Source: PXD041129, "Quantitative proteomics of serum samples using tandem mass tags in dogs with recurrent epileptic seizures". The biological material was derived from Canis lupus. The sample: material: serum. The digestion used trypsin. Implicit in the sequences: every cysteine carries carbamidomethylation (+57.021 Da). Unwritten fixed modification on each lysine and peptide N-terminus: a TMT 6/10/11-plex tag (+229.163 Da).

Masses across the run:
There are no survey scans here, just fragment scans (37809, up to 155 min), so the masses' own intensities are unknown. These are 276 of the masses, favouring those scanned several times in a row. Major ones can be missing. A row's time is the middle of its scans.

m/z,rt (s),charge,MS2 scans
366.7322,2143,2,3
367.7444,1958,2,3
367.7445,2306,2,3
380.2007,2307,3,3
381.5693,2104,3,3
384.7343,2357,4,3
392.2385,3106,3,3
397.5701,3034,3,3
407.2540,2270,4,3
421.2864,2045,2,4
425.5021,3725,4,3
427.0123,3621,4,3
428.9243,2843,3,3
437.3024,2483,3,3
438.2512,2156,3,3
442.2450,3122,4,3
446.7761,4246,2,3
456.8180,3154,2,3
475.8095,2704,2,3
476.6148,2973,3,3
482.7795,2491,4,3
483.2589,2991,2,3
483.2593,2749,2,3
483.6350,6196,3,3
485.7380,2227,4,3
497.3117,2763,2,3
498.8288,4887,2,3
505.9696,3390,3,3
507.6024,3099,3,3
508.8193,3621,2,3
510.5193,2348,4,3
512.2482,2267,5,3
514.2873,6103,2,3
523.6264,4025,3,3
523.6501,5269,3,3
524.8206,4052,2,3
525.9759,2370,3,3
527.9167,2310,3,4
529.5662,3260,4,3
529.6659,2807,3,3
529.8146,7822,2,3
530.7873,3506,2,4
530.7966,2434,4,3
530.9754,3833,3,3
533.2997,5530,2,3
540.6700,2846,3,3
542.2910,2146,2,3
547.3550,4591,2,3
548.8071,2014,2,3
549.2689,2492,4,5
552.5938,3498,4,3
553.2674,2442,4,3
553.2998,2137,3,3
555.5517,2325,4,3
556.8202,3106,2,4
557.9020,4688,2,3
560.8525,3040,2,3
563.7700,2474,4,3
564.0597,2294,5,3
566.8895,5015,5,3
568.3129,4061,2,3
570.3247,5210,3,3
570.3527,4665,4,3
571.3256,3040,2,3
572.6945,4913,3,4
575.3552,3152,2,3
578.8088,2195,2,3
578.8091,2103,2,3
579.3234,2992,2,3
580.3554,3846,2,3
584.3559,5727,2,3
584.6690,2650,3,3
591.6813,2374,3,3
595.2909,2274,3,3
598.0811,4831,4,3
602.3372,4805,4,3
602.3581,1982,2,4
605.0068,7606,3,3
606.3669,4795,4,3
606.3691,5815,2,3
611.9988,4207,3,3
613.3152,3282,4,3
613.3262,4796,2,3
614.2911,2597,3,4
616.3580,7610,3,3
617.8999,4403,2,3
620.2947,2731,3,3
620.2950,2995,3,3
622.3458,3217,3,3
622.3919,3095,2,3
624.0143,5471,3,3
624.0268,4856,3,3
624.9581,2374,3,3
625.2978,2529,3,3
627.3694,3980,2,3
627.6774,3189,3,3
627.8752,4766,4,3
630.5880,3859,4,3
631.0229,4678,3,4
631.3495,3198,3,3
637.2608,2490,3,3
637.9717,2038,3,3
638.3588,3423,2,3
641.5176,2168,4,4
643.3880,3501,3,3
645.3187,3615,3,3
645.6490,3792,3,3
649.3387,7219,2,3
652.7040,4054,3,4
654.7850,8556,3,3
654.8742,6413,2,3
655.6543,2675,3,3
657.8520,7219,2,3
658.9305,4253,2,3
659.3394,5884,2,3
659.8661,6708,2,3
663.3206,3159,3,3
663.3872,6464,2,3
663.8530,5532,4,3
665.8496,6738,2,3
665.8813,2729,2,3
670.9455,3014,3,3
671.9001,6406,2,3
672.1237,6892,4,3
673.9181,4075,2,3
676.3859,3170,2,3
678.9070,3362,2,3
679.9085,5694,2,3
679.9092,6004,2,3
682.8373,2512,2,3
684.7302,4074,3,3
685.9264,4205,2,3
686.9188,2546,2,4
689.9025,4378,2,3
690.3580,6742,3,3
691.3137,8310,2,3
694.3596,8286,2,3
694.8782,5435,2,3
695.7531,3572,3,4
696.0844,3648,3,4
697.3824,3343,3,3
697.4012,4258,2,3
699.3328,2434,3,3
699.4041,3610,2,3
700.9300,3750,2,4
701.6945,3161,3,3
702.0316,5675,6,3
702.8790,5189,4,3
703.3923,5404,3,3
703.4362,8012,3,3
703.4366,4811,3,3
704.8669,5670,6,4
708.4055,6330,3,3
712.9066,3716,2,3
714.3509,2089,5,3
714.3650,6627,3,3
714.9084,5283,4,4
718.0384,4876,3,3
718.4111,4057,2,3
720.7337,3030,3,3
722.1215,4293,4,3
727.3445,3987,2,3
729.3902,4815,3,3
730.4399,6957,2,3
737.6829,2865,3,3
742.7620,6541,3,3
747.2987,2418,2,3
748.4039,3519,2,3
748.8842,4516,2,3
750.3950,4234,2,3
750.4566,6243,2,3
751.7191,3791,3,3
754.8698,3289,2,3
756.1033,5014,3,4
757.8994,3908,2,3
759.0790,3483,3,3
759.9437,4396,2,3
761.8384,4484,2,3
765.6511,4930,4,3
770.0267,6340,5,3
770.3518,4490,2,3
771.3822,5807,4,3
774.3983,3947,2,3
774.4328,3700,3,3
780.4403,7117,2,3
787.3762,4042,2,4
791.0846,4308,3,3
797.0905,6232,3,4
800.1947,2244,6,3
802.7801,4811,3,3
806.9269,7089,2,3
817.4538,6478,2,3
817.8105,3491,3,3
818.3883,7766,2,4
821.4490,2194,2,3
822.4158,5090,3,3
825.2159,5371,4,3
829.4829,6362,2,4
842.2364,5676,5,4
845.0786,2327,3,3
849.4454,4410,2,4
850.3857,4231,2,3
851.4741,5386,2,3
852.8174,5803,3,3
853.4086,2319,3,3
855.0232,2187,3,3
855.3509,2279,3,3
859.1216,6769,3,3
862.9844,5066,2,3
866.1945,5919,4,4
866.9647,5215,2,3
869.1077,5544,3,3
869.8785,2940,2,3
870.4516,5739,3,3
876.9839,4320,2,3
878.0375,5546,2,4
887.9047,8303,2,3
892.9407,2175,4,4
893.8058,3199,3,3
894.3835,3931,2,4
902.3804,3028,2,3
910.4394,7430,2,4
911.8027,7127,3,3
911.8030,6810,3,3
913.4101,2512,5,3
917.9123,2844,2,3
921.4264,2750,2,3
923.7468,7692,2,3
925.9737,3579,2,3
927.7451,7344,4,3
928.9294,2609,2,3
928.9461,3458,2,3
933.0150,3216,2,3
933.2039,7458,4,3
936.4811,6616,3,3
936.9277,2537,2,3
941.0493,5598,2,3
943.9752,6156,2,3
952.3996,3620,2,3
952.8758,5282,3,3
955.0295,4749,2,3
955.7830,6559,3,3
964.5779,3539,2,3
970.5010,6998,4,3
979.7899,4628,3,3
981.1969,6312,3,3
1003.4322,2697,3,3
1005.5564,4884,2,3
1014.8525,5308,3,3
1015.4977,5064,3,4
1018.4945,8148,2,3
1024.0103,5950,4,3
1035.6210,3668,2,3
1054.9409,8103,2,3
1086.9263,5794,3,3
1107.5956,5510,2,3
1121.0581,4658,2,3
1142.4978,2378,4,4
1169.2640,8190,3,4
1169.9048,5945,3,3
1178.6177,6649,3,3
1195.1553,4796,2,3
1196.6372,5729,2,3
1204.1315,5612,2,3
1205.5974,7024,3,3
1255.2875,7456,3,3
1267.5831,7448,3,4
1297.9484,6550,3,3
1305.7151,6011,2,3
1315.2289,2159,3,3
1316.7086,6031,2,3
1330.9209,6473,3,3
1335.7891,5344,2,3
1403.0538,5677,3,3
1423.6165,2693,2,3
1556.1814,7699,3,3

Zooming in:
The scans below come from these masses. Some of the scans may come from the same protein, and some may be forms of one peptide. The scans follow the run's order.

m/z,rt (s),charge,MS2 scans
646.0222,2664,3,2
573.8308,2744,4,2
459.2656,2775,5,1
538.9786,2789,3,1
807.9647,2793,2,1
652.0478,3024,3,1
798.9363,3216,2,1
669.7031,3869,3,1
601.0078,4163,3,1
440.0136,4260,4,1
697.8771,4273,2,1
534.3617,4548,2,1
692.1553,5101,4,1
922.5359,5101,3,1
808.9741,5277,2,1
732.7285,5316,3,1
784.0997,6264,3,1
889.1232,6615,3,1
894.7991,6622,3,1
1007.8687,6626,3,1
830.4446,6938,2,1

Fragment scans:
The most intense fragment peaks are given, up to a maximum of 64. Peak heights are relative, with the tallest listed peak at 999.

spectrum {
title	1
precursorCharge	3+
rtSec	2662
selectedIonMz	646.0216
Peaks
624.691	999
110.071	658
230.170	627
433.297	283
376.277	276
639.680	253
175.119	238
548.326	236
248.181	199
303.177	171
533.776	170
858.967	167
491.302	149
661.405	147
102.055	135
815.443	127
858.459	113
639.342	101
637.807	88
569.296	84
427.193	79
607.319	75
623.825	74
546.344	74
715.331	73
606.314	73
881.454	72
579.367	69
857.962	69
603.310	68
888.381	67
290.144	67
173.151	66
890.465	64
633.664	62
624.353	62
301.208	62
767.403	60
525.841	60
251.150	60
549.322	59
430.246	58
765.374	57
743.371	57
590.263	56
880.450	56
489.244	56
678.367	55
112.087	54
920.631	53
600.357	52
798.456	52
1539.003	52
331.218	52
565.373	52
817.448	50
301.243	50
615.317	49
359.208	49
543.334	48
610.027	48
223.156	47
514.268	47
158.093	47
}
Ranking:
1. AEITGNHNAHLN[Deamidated]GK selected as M+1 (90%)
Annotation: 102.055 immonium E, 110.071 immonium H, 230.170 whole tag, 301.208 b1, 376.277 y1, 430.246 b2, 433.297 y2, 533.776 b8^2+, 543.334 b3, 548.326 y3, 569.296 b9^2+, 639.680 precursor-H2O^3+, 661.405 y4, 743.371 b12-NH3^2+, 798.456 y5, 815.443 b6

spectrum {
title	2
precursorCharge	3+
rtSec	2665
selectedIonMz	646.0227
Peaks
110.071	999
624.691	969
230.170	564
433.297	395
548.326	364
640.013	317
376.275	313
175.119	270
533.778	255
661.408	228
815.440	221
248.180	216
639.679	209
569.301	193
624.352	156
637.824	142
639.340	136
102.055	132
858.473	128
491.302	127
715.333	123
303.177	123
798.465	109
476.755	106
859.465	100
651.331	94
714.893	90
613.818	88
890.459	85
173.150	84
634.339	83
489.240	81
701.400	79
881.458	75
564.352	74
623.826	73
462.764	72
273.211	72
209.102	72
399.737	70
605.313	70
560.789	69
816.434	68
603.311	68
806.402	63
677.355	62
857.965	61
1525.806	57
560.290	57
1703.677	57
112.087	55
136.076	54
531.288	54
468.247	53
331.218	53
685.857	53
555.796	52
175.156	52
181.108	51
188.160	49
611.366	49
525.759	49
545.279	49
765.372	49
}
Ranking:
1. AEITGNHNAHLN[Deamidated]GK selected as M+1 (90%)
Annotation: 102.055 immonium E, 110.071 immonium H, 181.108 AH-CO internal, 209.102 AH internal, 230.170 whole tag, 273.211 a1, 376.275 y1, 399.737 y5^2+, 433.297 y2, 468.247 b7-NH3^2+, 476.755 b7^2+, 533.778 b8^2+, 548.326 y3, 560.290 b9-H2O^2+, 560.789 b9-H2O^2+ 13C, 569.301 b9^2+, 637.824 b10^2+, 639.679 precursor-H2O^3+, 640.013 precursor-NH3^3+, 661.408 y4, 685.857 b11-NH3^2+, 701.400 b5, 798.465 y5, 815.440 b6

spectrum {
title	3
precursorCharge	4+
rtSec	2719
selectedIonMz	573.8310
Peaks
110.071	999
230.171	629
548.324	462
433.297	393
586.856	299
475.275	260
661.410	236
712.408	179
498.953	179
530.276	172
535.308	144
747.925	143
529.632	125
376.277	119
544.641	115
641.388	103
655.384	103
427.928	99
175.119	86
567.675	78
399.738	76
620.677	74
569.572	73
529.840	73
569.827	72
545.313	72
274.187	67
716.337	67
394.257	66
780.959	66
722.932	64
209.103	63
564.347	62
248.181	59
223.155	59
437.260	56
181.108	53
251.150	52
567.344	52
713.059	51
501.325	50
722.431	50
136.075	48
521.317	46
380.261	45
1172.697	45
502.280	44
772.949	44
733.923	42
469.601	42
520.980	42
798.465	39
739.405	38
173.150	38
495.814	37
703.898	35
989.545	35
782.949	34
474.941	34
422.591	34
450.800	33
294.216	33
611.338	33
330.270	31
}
Ranking:
1. KAEITGNHNAHLN[Deamidated]GK (99%)
Annotation: 110.071 immonium H, 181.108 AH-CO internal, 209.103 AH internal, 223.155 HL-CO internal, 230.171 whole tag, 251.150 HL internal, 294.216 b1^2+, 376.277 y1, 394.257 b3^2+, 399.738 y5^2+, 433.297 y2, 437.260 b8^3+, 450.800 b4^2+, 475.275 b9^3+, 498.953 b10^3+, 501.325 b5^2+, 521.317 b6-NH3^2+, 529.840 b6^2+, 544.641 b11^3+, 548.324 y3, 569.572 precursor-NH3^4+, 569.827 precursor-NH3^4+ 13C, 586.856 b7^2+, 620.677 b13^3+, 655.384 b8^2+, 661.410 y4, 703.898 b9-NH3^2+, 712.408 b9^2+, 747.925 b10^2+, 798.465 y5, 1172.697 b7

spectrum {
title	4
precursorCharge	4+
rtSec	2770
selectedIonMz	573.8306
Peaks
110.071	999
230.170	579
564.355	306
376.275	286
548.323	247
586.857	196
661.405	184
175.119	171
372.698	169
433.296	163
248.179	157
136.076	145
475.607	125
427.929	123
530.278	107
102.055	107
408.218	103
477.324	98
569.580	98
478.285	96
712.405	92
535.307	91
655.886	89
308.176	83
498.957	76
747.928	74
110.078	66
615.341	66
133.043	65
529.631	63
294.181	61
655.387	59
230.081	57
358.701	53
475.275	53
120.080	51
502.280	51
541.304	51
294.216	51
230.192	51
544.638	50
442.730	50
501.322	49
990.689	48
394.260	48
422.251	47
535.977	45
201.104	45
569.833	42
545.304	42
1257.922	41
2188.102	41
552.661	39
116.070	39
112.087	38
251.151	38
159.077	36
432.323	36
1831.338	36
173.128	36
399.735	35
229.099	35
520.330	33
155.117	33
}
The same precursor as scan 3. Recurring here: scan 3's b10^2+, b10^3+, b11^3+, y1, y2, y3, y4 and y5^2+.
Ranking:
1. KAEITGNHNAHLN[Deamidated]GK (99%)
Annotation: 102.055 immonium E, 110.071 immonium H, 159.077 TG internal, 230.170 whole tag, 251.151 HL internal, 294.216 b1^2+, 376.275 y1, 394.260 b3^2+, 399.735 y5^2+, 433.296 y2, 475.275 b9^3+, 498.957 b10^3+, 501.322 b5^2+, 544.638 b11^3+, 548.323 y3, 569.580 precursor-NH3^4+, 569.833 precursor-NH3^4+ 13C, 586.857 b7^2+, 655.387 b8^2+, 655.886 b8^2+ 13C, 661.405 y4, 712.405 b9^2+, 747.928 b10^2+

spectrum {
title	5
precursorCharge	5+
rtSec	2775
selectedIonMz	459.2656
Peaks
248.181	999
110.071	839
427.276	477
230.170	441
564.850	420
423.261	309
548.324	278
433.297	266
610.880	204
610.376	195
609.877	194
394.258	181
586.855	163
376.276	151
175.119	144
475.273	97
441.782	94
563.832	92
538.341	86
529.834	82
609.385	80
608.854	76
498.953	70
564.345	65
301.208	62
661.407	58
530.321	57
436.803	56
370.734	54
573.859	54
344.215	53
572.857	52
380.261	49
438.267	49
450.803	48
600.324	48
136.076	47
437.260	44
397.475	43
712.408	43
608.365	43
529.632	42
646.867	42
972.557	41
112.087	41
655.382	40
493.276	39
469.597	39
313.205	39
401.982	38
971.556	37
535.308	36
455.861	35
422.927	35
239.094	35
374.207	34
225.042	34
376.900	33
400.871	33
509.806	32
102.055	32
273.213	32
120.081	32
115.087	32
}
Same neutral mass as scan 4, in a different charge state and at about the same time. The peaks in common include scan 4's b8^2+, b9^2+, b9^3+, b10^3+, y1, y2, y3 and y4.
Ranking:
1. KAEITGNHNAHLN[Deamidated]GK (98%)
Annotation: 102.055 immonium E, 110.071 immonium H, 230.170 whole tag, 374.207 y8^3+, 376.276 y1, 394.258 b3^2+, 433.297 y2, 437.260 b8^3+, 450.803 b4^2+, 455.861 precursor-NH3^5+, 475.273 b9^3+, 498.953 b10^3+, 529.834 b6^2+, 548.324 y3, 586.855 b7^2+, 646.867 b8-NH3^2+, 655.382 b8^2+, 661.407 y4, 712.408 b9^2+

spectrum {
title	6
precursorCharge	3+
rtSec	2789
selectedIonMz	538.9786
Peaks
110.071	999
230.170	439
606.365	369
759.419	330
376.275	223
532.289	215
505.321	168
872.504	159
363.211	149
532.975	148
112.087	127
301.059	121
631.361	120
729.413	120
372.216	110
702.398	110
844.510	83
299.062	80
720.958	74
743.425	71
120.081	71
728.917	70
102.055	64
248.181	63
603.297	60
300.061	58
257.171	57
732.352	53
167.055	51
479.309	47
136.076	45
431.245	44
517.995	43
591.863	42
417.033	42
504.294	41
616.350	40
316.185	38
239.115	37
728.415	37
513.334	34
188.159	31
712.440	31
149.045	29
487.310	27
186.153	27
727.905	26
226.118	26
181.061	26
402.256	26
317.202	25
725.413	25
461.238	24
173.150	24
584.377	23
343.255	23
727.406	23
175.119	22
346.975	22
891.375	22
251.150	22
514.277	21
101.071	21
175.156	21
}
Ranking:
1. SNTVAGLHTEK (99%)
Annotation: 102.055 immonium E, 110.071 immonium H, 230.170 whole tag, 239.115 HT internal, 251.150 LH internal, 317.202 b1, 363.211 y4-H2O^2+, 372.216 y4^2+, 376.275 y1, 431.245 b2, 487.310 y2-H2O, 504.294 a3, 505.321 y2, 514.277 b3-H2O, 532.289 b3, 532.975 precursor-H2O^3+, 606.365 y3, 631.361 b4, 702.398 b5, 725.413 y4-H2O, 743.425 y4, 759.419 b6, 844.510 a7, 872.504 b7

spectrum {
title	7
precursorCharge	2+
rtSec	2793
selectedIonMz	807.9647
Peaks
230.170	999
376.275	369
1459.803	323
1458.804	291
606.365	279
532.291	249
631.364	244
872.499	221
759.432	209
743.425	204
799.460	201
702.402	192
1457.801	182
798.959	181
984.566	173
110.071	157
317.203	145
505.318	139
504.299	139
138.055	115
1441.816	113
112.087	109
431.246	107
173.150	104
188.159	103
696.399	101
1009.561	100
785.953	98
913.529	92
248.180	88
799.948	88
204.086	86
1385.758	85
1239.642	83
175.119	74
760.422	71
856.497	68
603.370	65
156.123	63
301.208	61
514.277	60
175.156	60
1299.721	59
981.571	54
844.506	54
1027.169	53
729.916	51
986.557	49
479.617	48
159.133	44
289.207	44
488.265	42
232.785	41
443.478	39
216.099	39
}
The same neutral mass as scan 6, at another charge and at about the same time. Recurring here: that scan's b3, b4, b5, b7, y1, y2, y3 and y4.
Ranking:
1. SNTVAGLHTEK (99%)
Annotation: 110.071 immonium H, 216.099 NT internal, 230.170 whole tag, 289.207 a1, 317.203 b1, 376.275 y1, 431.246 b2, 504.299 a3, 505.318 y2, 514.277 b3-H2O, 532.291 b3, 603.370 a4, 606.365 y3, 631.364 b4, 702.402 b5, 743.425 y4, 798.959 precursor-H2O^2+, 799.460 precursor-NH3^2+, 844.506 a7, 856.497 y5, 872.499 b7, 913.529 y6, 981.571 a8, 984.566 y7, 1009.561 b8, 1239.642 b10

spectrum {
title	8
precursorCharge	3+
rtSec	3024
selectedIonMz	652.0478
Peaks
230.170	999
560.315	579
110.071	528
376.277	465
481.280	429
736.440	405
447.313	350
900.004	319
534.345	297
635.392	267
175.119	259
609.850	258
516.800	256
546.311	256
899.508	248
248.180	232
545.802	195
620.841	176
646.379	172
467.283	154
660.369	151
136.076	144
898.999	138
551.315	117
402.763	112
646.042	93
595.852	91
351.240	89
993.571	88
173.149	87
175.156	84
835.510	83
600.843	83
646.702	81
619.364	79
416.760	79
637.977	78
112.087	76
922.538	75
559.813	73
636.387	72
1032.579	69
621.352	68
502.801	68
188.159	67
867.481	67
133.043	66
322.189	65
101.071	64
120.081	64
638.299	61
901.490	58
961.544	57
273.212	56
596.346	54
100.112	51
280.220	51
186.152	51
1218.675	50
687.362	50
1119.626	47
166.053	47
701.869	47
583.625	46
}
Ranking:
1. KNMEASVTTSAK (99%)
Annotation: 230.170 whole tag, 351.240 b2^2+, 376.277 y1, 416.760 b3^2+, 447.313 y2, 481.280 b4^2+, 516.800 b5^2+, 534.345 y3, 551.315 b6-H2O^2+, 560.315 b6^2+, 600.843 b7-H2O^2+, 609.850 b7^2+, 635.392 y4, 646.042 precursor-H2O^3+, 646.379 precursor-NH3^3+, 660.369 b8^2+, 736.440 y5, 835.510 y6, 922.538 y7, 961.544 b4, 993.571 y8, 1032.579 b5, 1119.626 b6

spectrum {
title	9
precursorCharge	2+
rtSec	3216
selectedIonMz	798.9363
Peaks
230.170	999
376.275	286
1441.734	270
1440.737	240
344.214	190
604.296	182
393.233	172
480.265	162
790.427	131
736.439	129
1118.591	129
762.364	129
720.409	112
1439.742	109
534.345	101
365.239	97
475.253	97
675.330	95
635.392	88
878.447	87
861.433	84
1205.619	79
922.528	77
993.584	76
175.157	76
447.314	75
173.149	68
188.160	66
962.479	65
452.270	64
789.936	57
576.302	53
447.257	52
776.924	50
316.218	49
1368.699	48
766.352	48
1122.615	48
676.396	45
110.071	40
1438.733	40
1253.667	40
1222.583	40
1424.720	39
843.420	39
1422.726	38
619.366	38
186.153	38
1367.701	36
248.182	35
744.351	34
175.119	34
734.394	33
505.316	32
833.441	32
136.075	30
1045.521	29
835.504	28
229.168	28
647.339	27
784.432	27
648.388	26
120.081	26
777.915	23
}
Compared with scan 8, the neutral mass is about 357.26 Da lighter. Shared peaks include that scan's y1, y2, y3, y4, y5, y6 and y8. Moved by the same mass: that scan's b5 to 675.330 (b4 here), b6 to 762.364 (b5 here).
Ranking:
1. NMEASVTTSAK (99%)
Annotation: 230.170 whole tag, 316.218 a1, 344.214 b1, 376.275 y1, 447.257 a2, 447.314 y2, 475.253 b2, 534.345 y3, 576.302 a3, 604.296 b3, 635.392 y4, 647.339 a4, 675.330 b4, 736.439 y5, 744.351 b5-H2O, 762.364 b5, 789.936 precursor-H2O^2+, 790.427 precursor-NH3^2+, 833.441 a6, 835.504 y6, 843.420 b6-H2O, 861.433 b6, 962.479 b7, 993.584 y8, 1045.521 b8-H2O, 1122.615 y9, 1253.667 y10

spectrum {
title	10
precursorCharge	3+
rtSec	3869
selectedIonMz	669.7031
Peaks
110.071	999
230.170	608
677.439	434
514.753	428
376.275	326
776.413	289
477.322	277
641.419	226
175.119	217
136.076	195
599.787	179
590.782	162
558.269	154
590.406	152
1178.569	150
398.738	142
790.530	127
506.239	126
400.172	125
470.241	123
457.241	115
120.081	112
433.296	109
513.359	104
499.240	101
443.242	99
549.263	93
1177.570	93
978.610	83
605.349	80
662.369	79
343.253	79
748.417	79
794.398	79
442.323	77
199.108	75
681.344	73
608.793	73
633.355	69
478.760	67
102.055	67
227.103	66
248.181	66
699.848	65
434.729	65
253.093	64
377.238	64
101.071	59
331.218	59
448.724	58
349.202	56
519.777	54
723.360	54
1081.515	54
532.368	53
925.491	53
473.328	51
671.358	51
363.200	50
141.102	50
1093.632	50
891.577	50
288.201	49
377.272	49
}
Ranking:
1. FVEGNHDSTISLTK selected as M+1 (99%)
Annotation: 102.055 immonium E, 110.071 immonium H, 120.081 immonium F, 230.170 whole tag, 253.093 HD internal, 376.275 y1, 377.238 b1, 448.724 b6-NH3^2+, 457.241 b6^2+, 477.322 y2, 506.239 b7-NH3^2+, 514.753 b7^2+, 549.263 b8-H2O^2+, 558.269 b8^2+, 590.406 y3, 599.787 b9-H2O^2+, 605.349 b3, 608.793 b9^2+, 662.369 b4, 677.439 y4, 699.848 b11-H2O^2+, 748.417 a5, 776.413 b5, 790.530 y5, 891.577 y6, 978.610 y7, 1093.632 y8

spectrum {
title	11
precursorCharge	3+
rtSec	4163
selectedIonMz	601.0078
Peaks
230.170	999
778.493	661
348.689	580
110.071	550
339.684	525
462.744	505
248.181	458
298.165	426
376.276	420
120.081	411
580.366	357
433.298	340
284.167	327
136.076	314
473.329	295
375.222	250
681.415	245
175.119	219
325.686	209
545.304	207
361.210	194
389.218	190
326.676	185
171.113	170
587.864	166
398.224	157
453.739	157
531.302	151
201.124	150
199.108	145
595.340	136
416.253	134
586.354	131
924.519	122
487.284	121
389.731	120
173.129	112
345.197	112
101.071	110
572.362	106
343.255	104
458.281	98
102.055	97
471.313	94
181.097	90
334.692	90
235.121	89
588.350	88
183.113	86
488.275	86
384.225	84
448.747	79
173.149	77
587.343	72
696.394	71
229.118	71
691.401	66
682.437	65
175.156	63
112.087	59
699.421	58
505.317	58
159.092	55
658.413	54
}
Ranking:
1. MPHTVEVPTFGK (99%)
Annotation: 102.055 immonium E, 110.071 immonium H, 120.081 immonium F, 171.113 PT-CO internal, 173.129 TV-CO internal, 181.097 PT-H2O internal, 183.113 TV-H2O internal, 199.108 PT internal, 201.124 TV internal, 229.118 VE internal, 230.170 whole tag, 235.121 PH internal, 298.165 b3^2+, 339.684 b4-H2O^2+, 348.689 b4^2+, 361.210 b1, 376.276 y1, 389.218 b5-H2O^2+, 398.224 b5^2+, 433.298 y2, 453.739 b6-H2O^2+, 462.744 b6^2+, 580.366 y3, 681.415 y4

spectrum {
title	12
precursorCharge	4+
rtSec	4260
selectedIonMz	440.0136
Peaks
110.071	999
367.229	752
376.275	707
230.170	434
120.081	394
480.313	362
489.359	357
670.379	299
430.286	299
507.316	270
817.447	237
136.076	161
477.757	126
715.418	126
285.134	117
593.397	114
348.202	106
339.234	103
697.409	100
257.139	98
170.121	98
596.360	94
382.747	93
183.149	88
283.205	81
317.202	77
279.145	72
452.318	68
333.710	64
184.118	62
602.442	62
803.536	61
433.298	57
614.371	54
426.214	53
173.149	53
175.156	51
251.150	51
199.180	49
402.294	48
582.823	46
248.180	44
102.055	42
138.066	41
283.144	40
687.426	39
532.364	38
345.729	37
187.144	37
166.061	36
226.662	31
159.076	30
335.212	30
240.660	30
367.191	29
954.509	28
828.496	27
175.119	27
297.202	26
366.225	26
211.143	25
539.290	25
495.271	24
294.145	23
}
Ranking:
1. HIIPIHFYMK (99%)
Annotation: 110.071 immonium H, 120.081 immonium F, 136.076 immonium Y, 183.149 IP-CO internal, 184.118 b1^2+, 211.143 IP internal, 230.170 whole tag, 240.660 b2^2+, 251.150 IH internal, 257.139 HF-CO internal, 285.134 HF internal, 297.202 b3^2+, 339.234 a1, 345.729 b4^2+, 348.202 PIH internal, 367.229 b1, 376.275 y1, 452.318 a2, 477.757 y5^2+, 480.313 b2, 495.271 PIHF internal, 507.316 y2, 582.823 y7^2+, 593.397 b3, 670.379 y3, 803.536 b5, 817.447 y4, 954.509 y5
Probable co-eluting peptide: SLPSTLIK [z=3] - 430.286 b2, 489.359 y2, 602.442 y3, 614.371 b4, 715.418 b5, 828.496 b6

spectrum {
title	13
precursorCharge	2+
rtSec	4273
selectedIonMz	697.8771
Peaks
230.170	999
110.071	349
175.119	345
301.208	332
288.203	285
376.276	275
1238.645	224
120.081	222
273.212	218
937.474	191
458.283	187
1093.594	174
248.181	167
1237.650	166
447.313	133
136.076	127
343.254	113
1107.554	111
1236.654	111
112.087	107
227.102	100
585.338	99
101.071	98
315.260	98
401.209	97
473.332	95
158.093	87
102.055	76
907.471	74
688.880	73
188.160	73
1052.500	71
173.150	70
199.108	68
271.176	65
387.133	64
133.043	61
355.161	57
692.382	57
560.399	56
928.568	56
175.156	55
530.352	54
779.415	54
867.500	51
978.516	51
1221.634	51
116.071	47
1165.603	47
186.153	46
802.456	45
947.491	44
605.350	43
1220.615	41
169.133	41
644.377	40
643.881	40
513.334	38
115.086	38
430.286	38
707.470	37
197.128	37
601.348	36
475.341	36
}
Ranking:
1. LDFSSQAELR (99%)
Annotation: 101.071 immonium Q, 102.055 immonium E, 112.087 immonium R-NH3, 120.081 immonium F, 158.093 y1-NH3, 175.119 y1, 230.170 whole tag, 271.176 y2-NH3, 288.203 y2, 315.260 a1, 343.254 b1, 430.286 a2, 458.283 b2, 605.350 b3, 692.382 b4, 779.415 b5, 907.471 b6, 937.474 y8, 978.516 b7, 1052.500 y9, 1107.554 b8
Probable co-eluting peptide: APECFLAK [z=2] - 376.276 y1, 447.313 y2, 560.399 y3, 707.470 y4, 867.500 y5, 947.491 b6, 1093.594 y7

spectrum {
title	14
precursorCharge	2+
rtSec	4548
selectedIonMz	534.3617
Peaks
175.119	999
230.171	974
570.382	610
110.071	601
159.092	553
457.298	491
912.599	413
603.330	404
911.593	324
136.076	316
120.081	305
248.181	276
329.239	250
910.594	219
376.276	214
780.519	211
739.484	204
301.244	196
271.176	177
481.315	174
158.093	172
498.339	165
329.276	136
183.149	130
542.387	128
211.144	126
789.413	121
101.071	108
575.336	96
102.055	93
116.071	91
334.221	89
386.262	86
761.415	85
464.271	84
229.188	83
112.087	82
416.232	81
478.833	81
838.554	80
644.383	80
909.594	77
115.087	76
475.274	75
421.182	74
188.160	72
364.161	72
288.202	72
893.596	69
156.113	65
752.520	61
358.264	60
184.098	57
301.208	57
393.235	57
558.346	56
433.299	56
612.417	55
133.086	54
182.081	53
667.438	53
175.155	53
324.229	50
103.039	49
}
Ranking:
1. VQIPILR (99%)
Annotation: 101.071 immonium Q, 112.087 immonium R-NH3, 158.093 y1-NH3, 175.119 y1, 230.171 whole tag, 271.176 y2-NH3, 288.202 y2, 301.244 a1, 324.229 IPI internal, 329.239 b1, 457.298 b2, 481.315 y4-NH3, 498.339 y4, 542.387 a3, 570.382 b3, 667.438 b4, 739.484 y6, 752.520 a5, 780.519 b5, 893.596 b6

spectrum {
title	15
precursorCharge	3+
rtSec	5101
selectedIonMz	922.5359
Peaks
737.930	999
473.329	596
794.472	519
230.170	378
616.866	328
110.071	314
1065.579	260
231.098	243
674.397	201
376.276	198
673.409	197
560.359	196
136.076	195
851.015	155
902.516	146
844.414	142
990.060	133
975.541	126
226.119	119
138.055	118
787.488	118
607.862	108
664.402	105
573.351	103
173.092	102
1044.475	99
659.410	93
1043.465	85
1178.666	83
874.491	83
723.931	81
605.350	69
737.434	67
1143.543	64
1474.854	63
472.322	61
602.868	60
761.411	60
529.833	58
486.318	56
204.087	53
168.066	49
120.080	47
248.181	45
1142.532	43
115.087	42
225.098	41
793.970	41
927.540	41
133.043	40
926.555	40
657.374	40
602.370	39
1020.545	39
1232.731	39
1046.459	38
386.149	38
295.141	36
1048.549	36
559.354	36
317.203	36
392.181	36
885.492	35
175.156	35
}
Ranking:
1. SKPTVSSSIELIYDLNSPK (99%)
Annotation: 136.076 immonium Y, 230.170 whole tag, 317.203 b1, 376.276 y1, 392.181 IYD internal, 473.329 y2, 486.318 b5^2+, 529.833 b6^2+, 560.359 y3, 573.351 b7^2+, 607.862 b8-H2O^2+, 616.866 b8^2+, 657.374 y4-NH3, 664.402 b9-H2O^2+, 673.409 b9^2+, 737.930 b10^2+, 787.488 y5, 794.472 b11^2+, 851.015 b12^2+, 885.492 y6-NH3, 902.516 y6, 990.060 b14^2+, 1048.549 y7-NH3, 1065.579 y7, 1178.666 y8, 1232.731 b8, 1474.854 b10

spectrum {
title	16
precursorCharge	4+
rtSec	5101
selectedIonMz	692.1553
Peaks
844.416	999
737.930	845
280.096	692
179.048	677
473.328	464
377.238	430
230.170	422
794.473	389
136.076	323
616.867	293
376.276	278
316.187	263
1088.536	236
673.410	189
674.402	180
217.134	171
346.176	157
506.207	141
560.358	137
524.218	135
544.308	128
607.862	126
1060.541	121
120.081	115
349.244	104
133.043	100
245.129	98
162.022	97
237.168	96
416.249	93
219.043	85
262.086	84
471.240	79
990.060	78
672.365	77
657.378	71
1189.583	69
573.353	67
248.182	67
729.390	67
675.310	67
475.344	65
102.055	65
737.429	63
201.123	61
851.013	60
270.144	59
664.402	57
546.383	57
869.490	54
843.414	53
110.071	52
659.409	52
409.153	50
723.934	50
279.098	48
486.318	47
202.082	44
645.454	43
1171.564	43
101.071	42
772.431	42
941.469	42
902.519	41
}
The same neutral mass as scan 15, at another charge and at about the same time. Shared peaks include that scan's b10^2+, b11^2+, b12^2+, b14^2+, y1, y2, y3 and y6.
Ranking:
1. SKPTVSSSIELIYDLNSPK (99%)
Annotation: 102.055 immonium E, 136.076 immonium Y, 230.170 whole tag, 237.168 y2^2+, 376.276 y1, 473.328 y2, 486.318 b5^2+, 560.358 y3, 573.353 b7^2+, 607.862 b8-H2O^2+, 616.867 b8^2+, 657.378 y4-NH3, 664.402 b9-H2O^2+, 673.410 b9^2+, 674.402 y4, 737.930 b10^2+, 794.473 b11^2+, 851.013 b12^2+, 902.519 y6, 990.060 b14^2+

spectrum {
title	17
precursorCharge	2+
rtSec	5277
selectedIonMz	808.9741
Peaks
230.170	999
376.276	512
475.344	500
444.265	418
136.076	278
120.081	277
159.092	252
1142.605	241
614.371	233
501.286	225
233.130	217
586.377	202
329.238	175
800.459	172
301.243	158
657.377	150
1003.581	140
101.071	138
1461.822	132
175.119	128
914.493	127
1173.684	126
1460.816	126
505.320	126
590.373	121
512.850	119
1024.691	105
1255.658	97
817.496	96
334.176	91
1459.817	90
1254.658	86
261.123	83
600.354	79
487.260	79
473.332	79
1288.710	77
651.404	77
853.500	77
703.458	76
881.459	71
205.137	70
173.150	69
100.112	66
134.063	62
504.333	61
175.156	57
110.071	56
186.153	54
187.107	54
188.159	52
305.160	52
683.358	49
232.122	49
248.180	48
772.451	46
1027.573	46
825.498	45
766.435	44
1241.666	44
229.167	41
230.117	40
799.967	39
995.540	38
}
Ranking:
1. VDGIWNLDVK (99%)
Annotation: 159.092 immonium W, 230.170 whole tag, 301.243 a1, 329.238 b1, 376.276 y1, 444.265 b2, 475.344 y2, 501.286 b3, 586.377 a4, 590.373 y3, 614.371 b4, 703.458 y4, 799.967 precursor-H2O^2+, 817.496 y5, 914.493 b6, 1003.581 y6, 1027.573 b7, 1142.605 b8, 1173.684 y8, 1241.666 b9, 1288.710 y9

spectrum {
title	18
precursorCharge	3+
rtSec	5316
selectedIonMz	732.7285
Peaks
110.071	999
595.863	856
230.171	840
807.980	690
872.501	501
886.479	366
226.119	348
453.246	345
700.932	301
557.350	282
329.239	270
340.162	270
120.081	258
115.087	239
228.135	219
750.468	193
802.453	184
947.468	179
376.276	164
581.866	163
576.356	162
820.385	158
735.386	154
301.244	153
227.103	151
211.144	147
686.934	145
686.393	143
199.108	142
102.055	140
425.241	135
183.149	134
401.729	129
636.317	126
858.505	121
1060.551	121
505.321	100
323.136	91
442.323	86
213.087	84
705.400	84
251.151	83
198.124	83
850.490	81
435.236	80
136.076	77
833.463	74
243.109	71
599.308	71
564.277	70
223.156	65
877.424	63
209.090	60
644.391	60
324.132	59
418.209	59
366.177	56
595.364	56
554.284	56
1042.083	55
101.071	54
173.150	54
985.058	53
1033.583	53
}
Ranking:
1. DYQVPDLHIPEFQLPR (50%)
2. something unlisted (50%)
Annotation: 101.071 immonium Q, 102.055 immonium E, 110.071 immonium H, 120.081 immonium F, 136.076 immonium Y, 230.171 whole tag, 366.177 DLH internal, 425.241 VPDL internal, 599.308 b8^2+, 636.317 b3, 735.386 b4, 886.479 y7, 947.468 b6, 1060.551 b7

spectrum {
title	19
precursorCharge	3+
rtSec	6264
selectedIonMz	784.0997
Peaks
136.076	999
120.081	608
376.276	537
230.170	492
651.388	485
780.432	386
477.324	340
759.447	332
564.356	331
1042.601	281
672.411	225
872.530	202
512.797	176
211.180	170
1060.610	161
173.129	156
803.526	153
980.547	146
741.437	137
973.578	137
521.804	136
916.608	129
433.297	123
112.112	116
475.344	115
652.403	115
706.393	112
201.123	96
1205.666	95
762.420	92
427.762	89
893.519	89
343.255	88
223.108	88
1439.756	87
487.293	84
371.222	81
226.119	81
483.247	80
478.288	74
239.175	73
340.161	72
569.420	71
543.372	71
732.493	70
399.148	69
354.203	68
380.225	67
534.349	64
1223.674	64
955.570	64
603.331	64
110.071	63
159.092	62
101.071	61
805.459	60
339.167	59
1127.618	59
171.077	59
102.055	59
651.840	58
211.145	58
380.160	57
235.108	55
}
Ranking:
1. LSLESLTSYFSIESSTK (99%)
Annotation: 102.055 immonium E, 120.081 immonium F, 136.076 immonium Y, 173.129 SL-CO internal, 201.123 SL internal, 230.170 whole tag, 235.108 FS internal, 343.255 b1, 376.276 y1, 477.324 y2, 543.372 b3, 564.356 y3, 651.388 y4, 672.411 b4, 741.437 b5-H2O, 759.447 b5, 762.420 y5-H2O, 780.432 y5, 872.530 b6, 893.519 y6, 955.570 b7-H2O, 973.578 b7, 980.547 y7, 1042.601 b8-H2O, 1060.610 b8, 1127.618 y8, 1205.666 b9-H2O, 1223.674 b9, 1439.756 b11-H2O

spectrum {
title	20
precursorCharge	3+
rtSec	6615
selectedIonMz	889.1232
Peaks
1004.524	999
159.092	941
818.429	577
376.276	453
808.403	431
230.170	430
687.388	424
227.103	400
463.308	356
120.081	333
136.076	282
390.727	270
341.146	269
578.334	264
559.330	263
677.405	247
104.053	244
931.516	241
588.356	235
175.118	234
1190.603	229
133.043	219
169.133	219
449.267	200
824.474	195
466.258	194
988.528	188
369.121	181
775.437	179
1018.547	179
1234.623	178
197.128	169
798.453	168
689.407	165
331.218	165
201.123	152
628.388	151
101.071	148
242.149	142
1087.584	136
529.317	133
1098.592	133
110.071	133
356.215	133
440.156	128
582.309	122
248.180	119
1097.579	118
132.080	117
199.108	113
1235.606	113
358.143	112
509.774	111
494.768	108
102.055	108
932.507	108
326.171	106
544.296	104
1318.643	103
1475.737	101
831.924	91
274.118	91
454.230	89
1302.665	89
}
Ranking:
1. TIDQMLSSELQWPVPEMYLR (99%)
Annotation: 101.071 immonium Q, 102.055 immonium E, 104.053 immonium M, 136.076 immonium Y, 159.092 immonium W, 169.133 PV-CO internal, 175.118 y1, 197.128 PV internal, 199.108 PE-CO internal, 201.123 LS internal, 227.103 PE internal, 230.170 whole tag, 242.149 LQ internal, 326.171 VPE internal, 331.218 b1, 358.143 PEM internal, 559.330 b3, 582.309 y4, 687.388 b4, 808.403 y6, 818.429 b5, 931.516 b6, 1004.524 y8, 1018.547 b7, 1190.603 y9, 1234.623 b9

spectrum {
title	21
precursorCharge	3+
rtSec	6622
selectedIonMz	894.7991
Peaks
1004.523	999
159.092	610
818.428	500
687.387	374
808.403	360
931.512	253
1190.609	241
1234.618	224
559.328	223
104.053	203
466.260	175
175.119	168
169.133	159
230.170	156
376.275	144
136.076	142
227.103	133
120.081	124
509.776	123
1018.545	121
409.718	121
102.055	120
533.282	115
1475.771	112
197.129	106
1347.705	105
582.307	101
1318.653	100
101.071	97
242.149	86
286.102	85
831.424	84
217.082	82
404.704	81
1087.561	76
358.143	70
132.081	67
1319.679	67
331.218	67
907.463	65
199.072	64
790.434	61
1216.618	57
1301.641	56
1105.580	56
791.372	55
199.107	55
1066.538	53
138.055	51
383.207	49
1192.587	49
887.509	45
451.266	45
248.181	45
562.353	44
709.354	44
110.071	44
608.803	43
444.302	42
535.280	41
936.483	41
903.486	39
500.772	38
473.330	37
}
Ranking:
1. TIDQMLSSELQW[Oxidation]PVPEMYLR selected as M+1 (90%)
Annotation: 101.071 immonium Q, 102.055 immonium E, 104.053 immonium M, 136.076 immonium Y, 159.092 immonium W, 169.133 PV-CO internal, 175.119 y1, 197.129 PV internal, 199.072 SE-H2O internal, 199.107 PE-CO internal, 217.082 SE internal, 227.103 PE internal, 230.170 whole tag, 242.149 LQ internal, 331.218 b1, 358.143 PEM internal, 404.704 y6^2+, 444.302 b2, 451.266 y3, 559.328 b3, 582.307 y4, 687.387 b4, 790.434 a5, 791.372 y6-NH3, 808.403 y6, 818.428 b5, 907.463 y7, 931.512 b6, 1004.523 y8, 1018.545 b7, 1087.561 b8-H2O, 1105.580 b8, 1216.618 b9-H2O, 1234.618 b9, 1347.705 b10, 1475.771 b11

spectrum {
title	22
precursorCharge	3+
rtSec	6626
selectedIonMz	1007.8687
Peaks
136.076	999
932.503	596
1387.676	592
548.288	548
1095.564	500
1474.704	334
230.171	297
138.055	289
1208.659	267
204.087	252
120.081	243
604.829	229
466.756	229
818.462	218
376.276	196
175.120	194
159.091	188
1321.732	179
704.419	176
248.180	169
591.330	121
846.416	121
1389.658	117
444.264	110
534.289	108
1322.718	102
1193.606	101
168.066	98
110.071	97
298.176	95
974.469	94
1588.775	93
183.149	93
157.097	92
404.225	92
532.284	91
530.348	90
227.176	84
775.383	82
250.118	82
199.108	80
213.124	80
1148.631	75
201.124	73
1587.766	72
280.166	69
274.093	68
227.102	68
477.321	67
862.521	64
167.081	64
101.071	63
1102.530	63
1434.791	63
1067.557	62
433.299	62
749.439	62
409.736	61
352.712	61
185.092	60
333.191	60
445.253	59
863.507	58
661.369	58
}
Ranking:
1. VDFLNNYILLLSPSTQQAGWQASAR (99%)
Annotation: 101.071 immonium Q, 120.081 immonium F, 136.076 immonium Y, 157.097 SP-CO internal, 159.091 immonium W, 167.081 SP-H2O internal, 175.120 y1, 185.092 SP internal, 201.124 LS internal, 227.176 IL internal, 230.171 whole tag, 280.166 LSP-H2O internal, 298.176 LSP internal, 333.191 y3, 404.225 y4, 444.264 b2, 532.284 y5, 591.330 b3, 704.419 b4, 775.383 y7, 818.462 b5, 846.416 y8, 932.503 b6, 974.469 y9, 1095.564 b7, 1102.530 y10, 1208.659 b8, 1321.732 b9, 1387.676 y13, 1474.704 y14, 1587.766 y15, 1588.775 y15 13C

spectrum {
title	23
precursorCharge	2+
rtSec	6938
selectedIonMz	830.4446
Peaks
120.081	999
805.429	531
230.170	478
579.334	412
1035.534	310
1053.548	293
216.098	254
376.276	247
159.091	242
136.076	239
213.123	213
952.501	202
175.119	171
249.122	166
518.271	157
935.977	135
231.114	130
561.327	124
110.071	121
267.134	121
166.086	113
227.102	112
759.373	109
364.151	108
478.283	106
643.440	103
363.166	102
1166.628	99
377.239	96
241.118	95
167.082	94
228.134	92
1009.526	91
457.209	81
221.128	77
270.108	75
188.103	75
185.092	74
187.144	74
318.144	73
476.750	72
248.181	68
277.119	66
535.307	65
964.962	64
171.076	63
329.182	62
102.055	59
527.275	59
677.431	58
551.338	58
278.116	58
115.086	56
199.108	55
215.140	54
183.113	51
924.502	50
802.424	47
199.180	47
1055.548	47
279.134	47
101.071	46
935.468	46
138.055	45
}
Ranking:
1. FTTPEFTILNTF (99%)
Annotation: 102.055 immonium E, 120.081 immonium F, 166.086 y1, 187.144 TI-CO internal, 188.103 NT-CO internal, 199.108 TP internal, 215.140 TI internal, 216.098 NT internal, 227.102 PE internal, 228.134 LN internal, 230.170 whole tag, 249.122 y2-H2O, 267.134 y2, 277.119 EF internal, 329.182 LNT internal, 363.166 y3-H2O, 364.151 y3-NH3, 377.239 b1, 478.283 b2, 551.338 a3, 561.327 b3-H2O, 579.334 b3, 805.429 b5, 924.502 a6, 952.501 b6, 1035.534 b7-H2O, 1053.548 b7, 1166.628 b8

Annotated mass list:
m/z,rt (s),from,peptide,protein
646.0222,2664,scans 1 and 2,AEITGNHNAHLN[Deamidated]GK selected as M+1,APOB
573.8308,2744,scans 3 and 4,KAEITGNHNAHLN[Deamidated]GK,APOB
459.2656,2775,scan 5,KAEITGNHNAHLN[Deamidated]GK,APOB
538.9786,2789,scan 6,SNTVAGLHTEK,APOB
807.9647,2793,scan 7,SNTVAGLHTEK,APOB
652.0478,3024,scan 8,KNMEASVTTSAK,APOB
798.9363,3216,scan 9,NMEASVTTSAK,APOB
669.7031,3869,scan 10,FVEGNHDSTISLTK selected as M+1,APOB
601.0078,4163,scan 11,MPHTVEVPTFGK,APOB
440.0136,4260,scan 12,HIIPIHFYMK,APOB
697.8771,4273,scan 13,LDFSSQAELR,APOB
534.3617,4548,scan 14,VQIPILR,APOB
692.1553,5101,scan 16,SKPTVSSSIELIYDLNSPK,APOB
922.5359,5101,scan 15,SKPTVSSSIELIYDLNSPK,APOB
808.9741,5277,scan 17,VDGIWNLDVK,APOB
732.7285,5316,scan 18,DYQVPDLHIPEFQLPR (uncertain),"APOB, if the peptide is right"
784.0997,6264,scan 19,LSLESLTSYFSIESSTK,APOB
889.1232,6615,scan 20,TIDQMLSSELQWPVPEMYLR,APOB
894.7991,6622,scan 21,TIDQMLSSELQW[Oxidation]PVPEMYLR selected as M+1,APOB
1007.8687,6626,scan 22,VDFLNNYILLLSPSTQQAGWQASAR,APOB
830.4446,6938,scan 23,FTTPEFTILNTF,APOB

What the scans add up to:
- Scans 1, 2, 3, 4, 5, 6, 7, 8, 9, 10, 11, 12, 13, 14, 15, 16, 17, 19, 20, 21, 22 and 23: 16 peptides of Apolipoprotein B (APOB, A0A8I3S4D1). These scans cover residues 2640-2651, 2670-2689, 2741-2752, 2849-2859, 2893-2902, 3009-3023, 3063-3087, 3179-3188, 3275-3307, 3320-3338, 3351-3367 and 3408-3417 of its 4446 residues. Scan 18 may belong here too.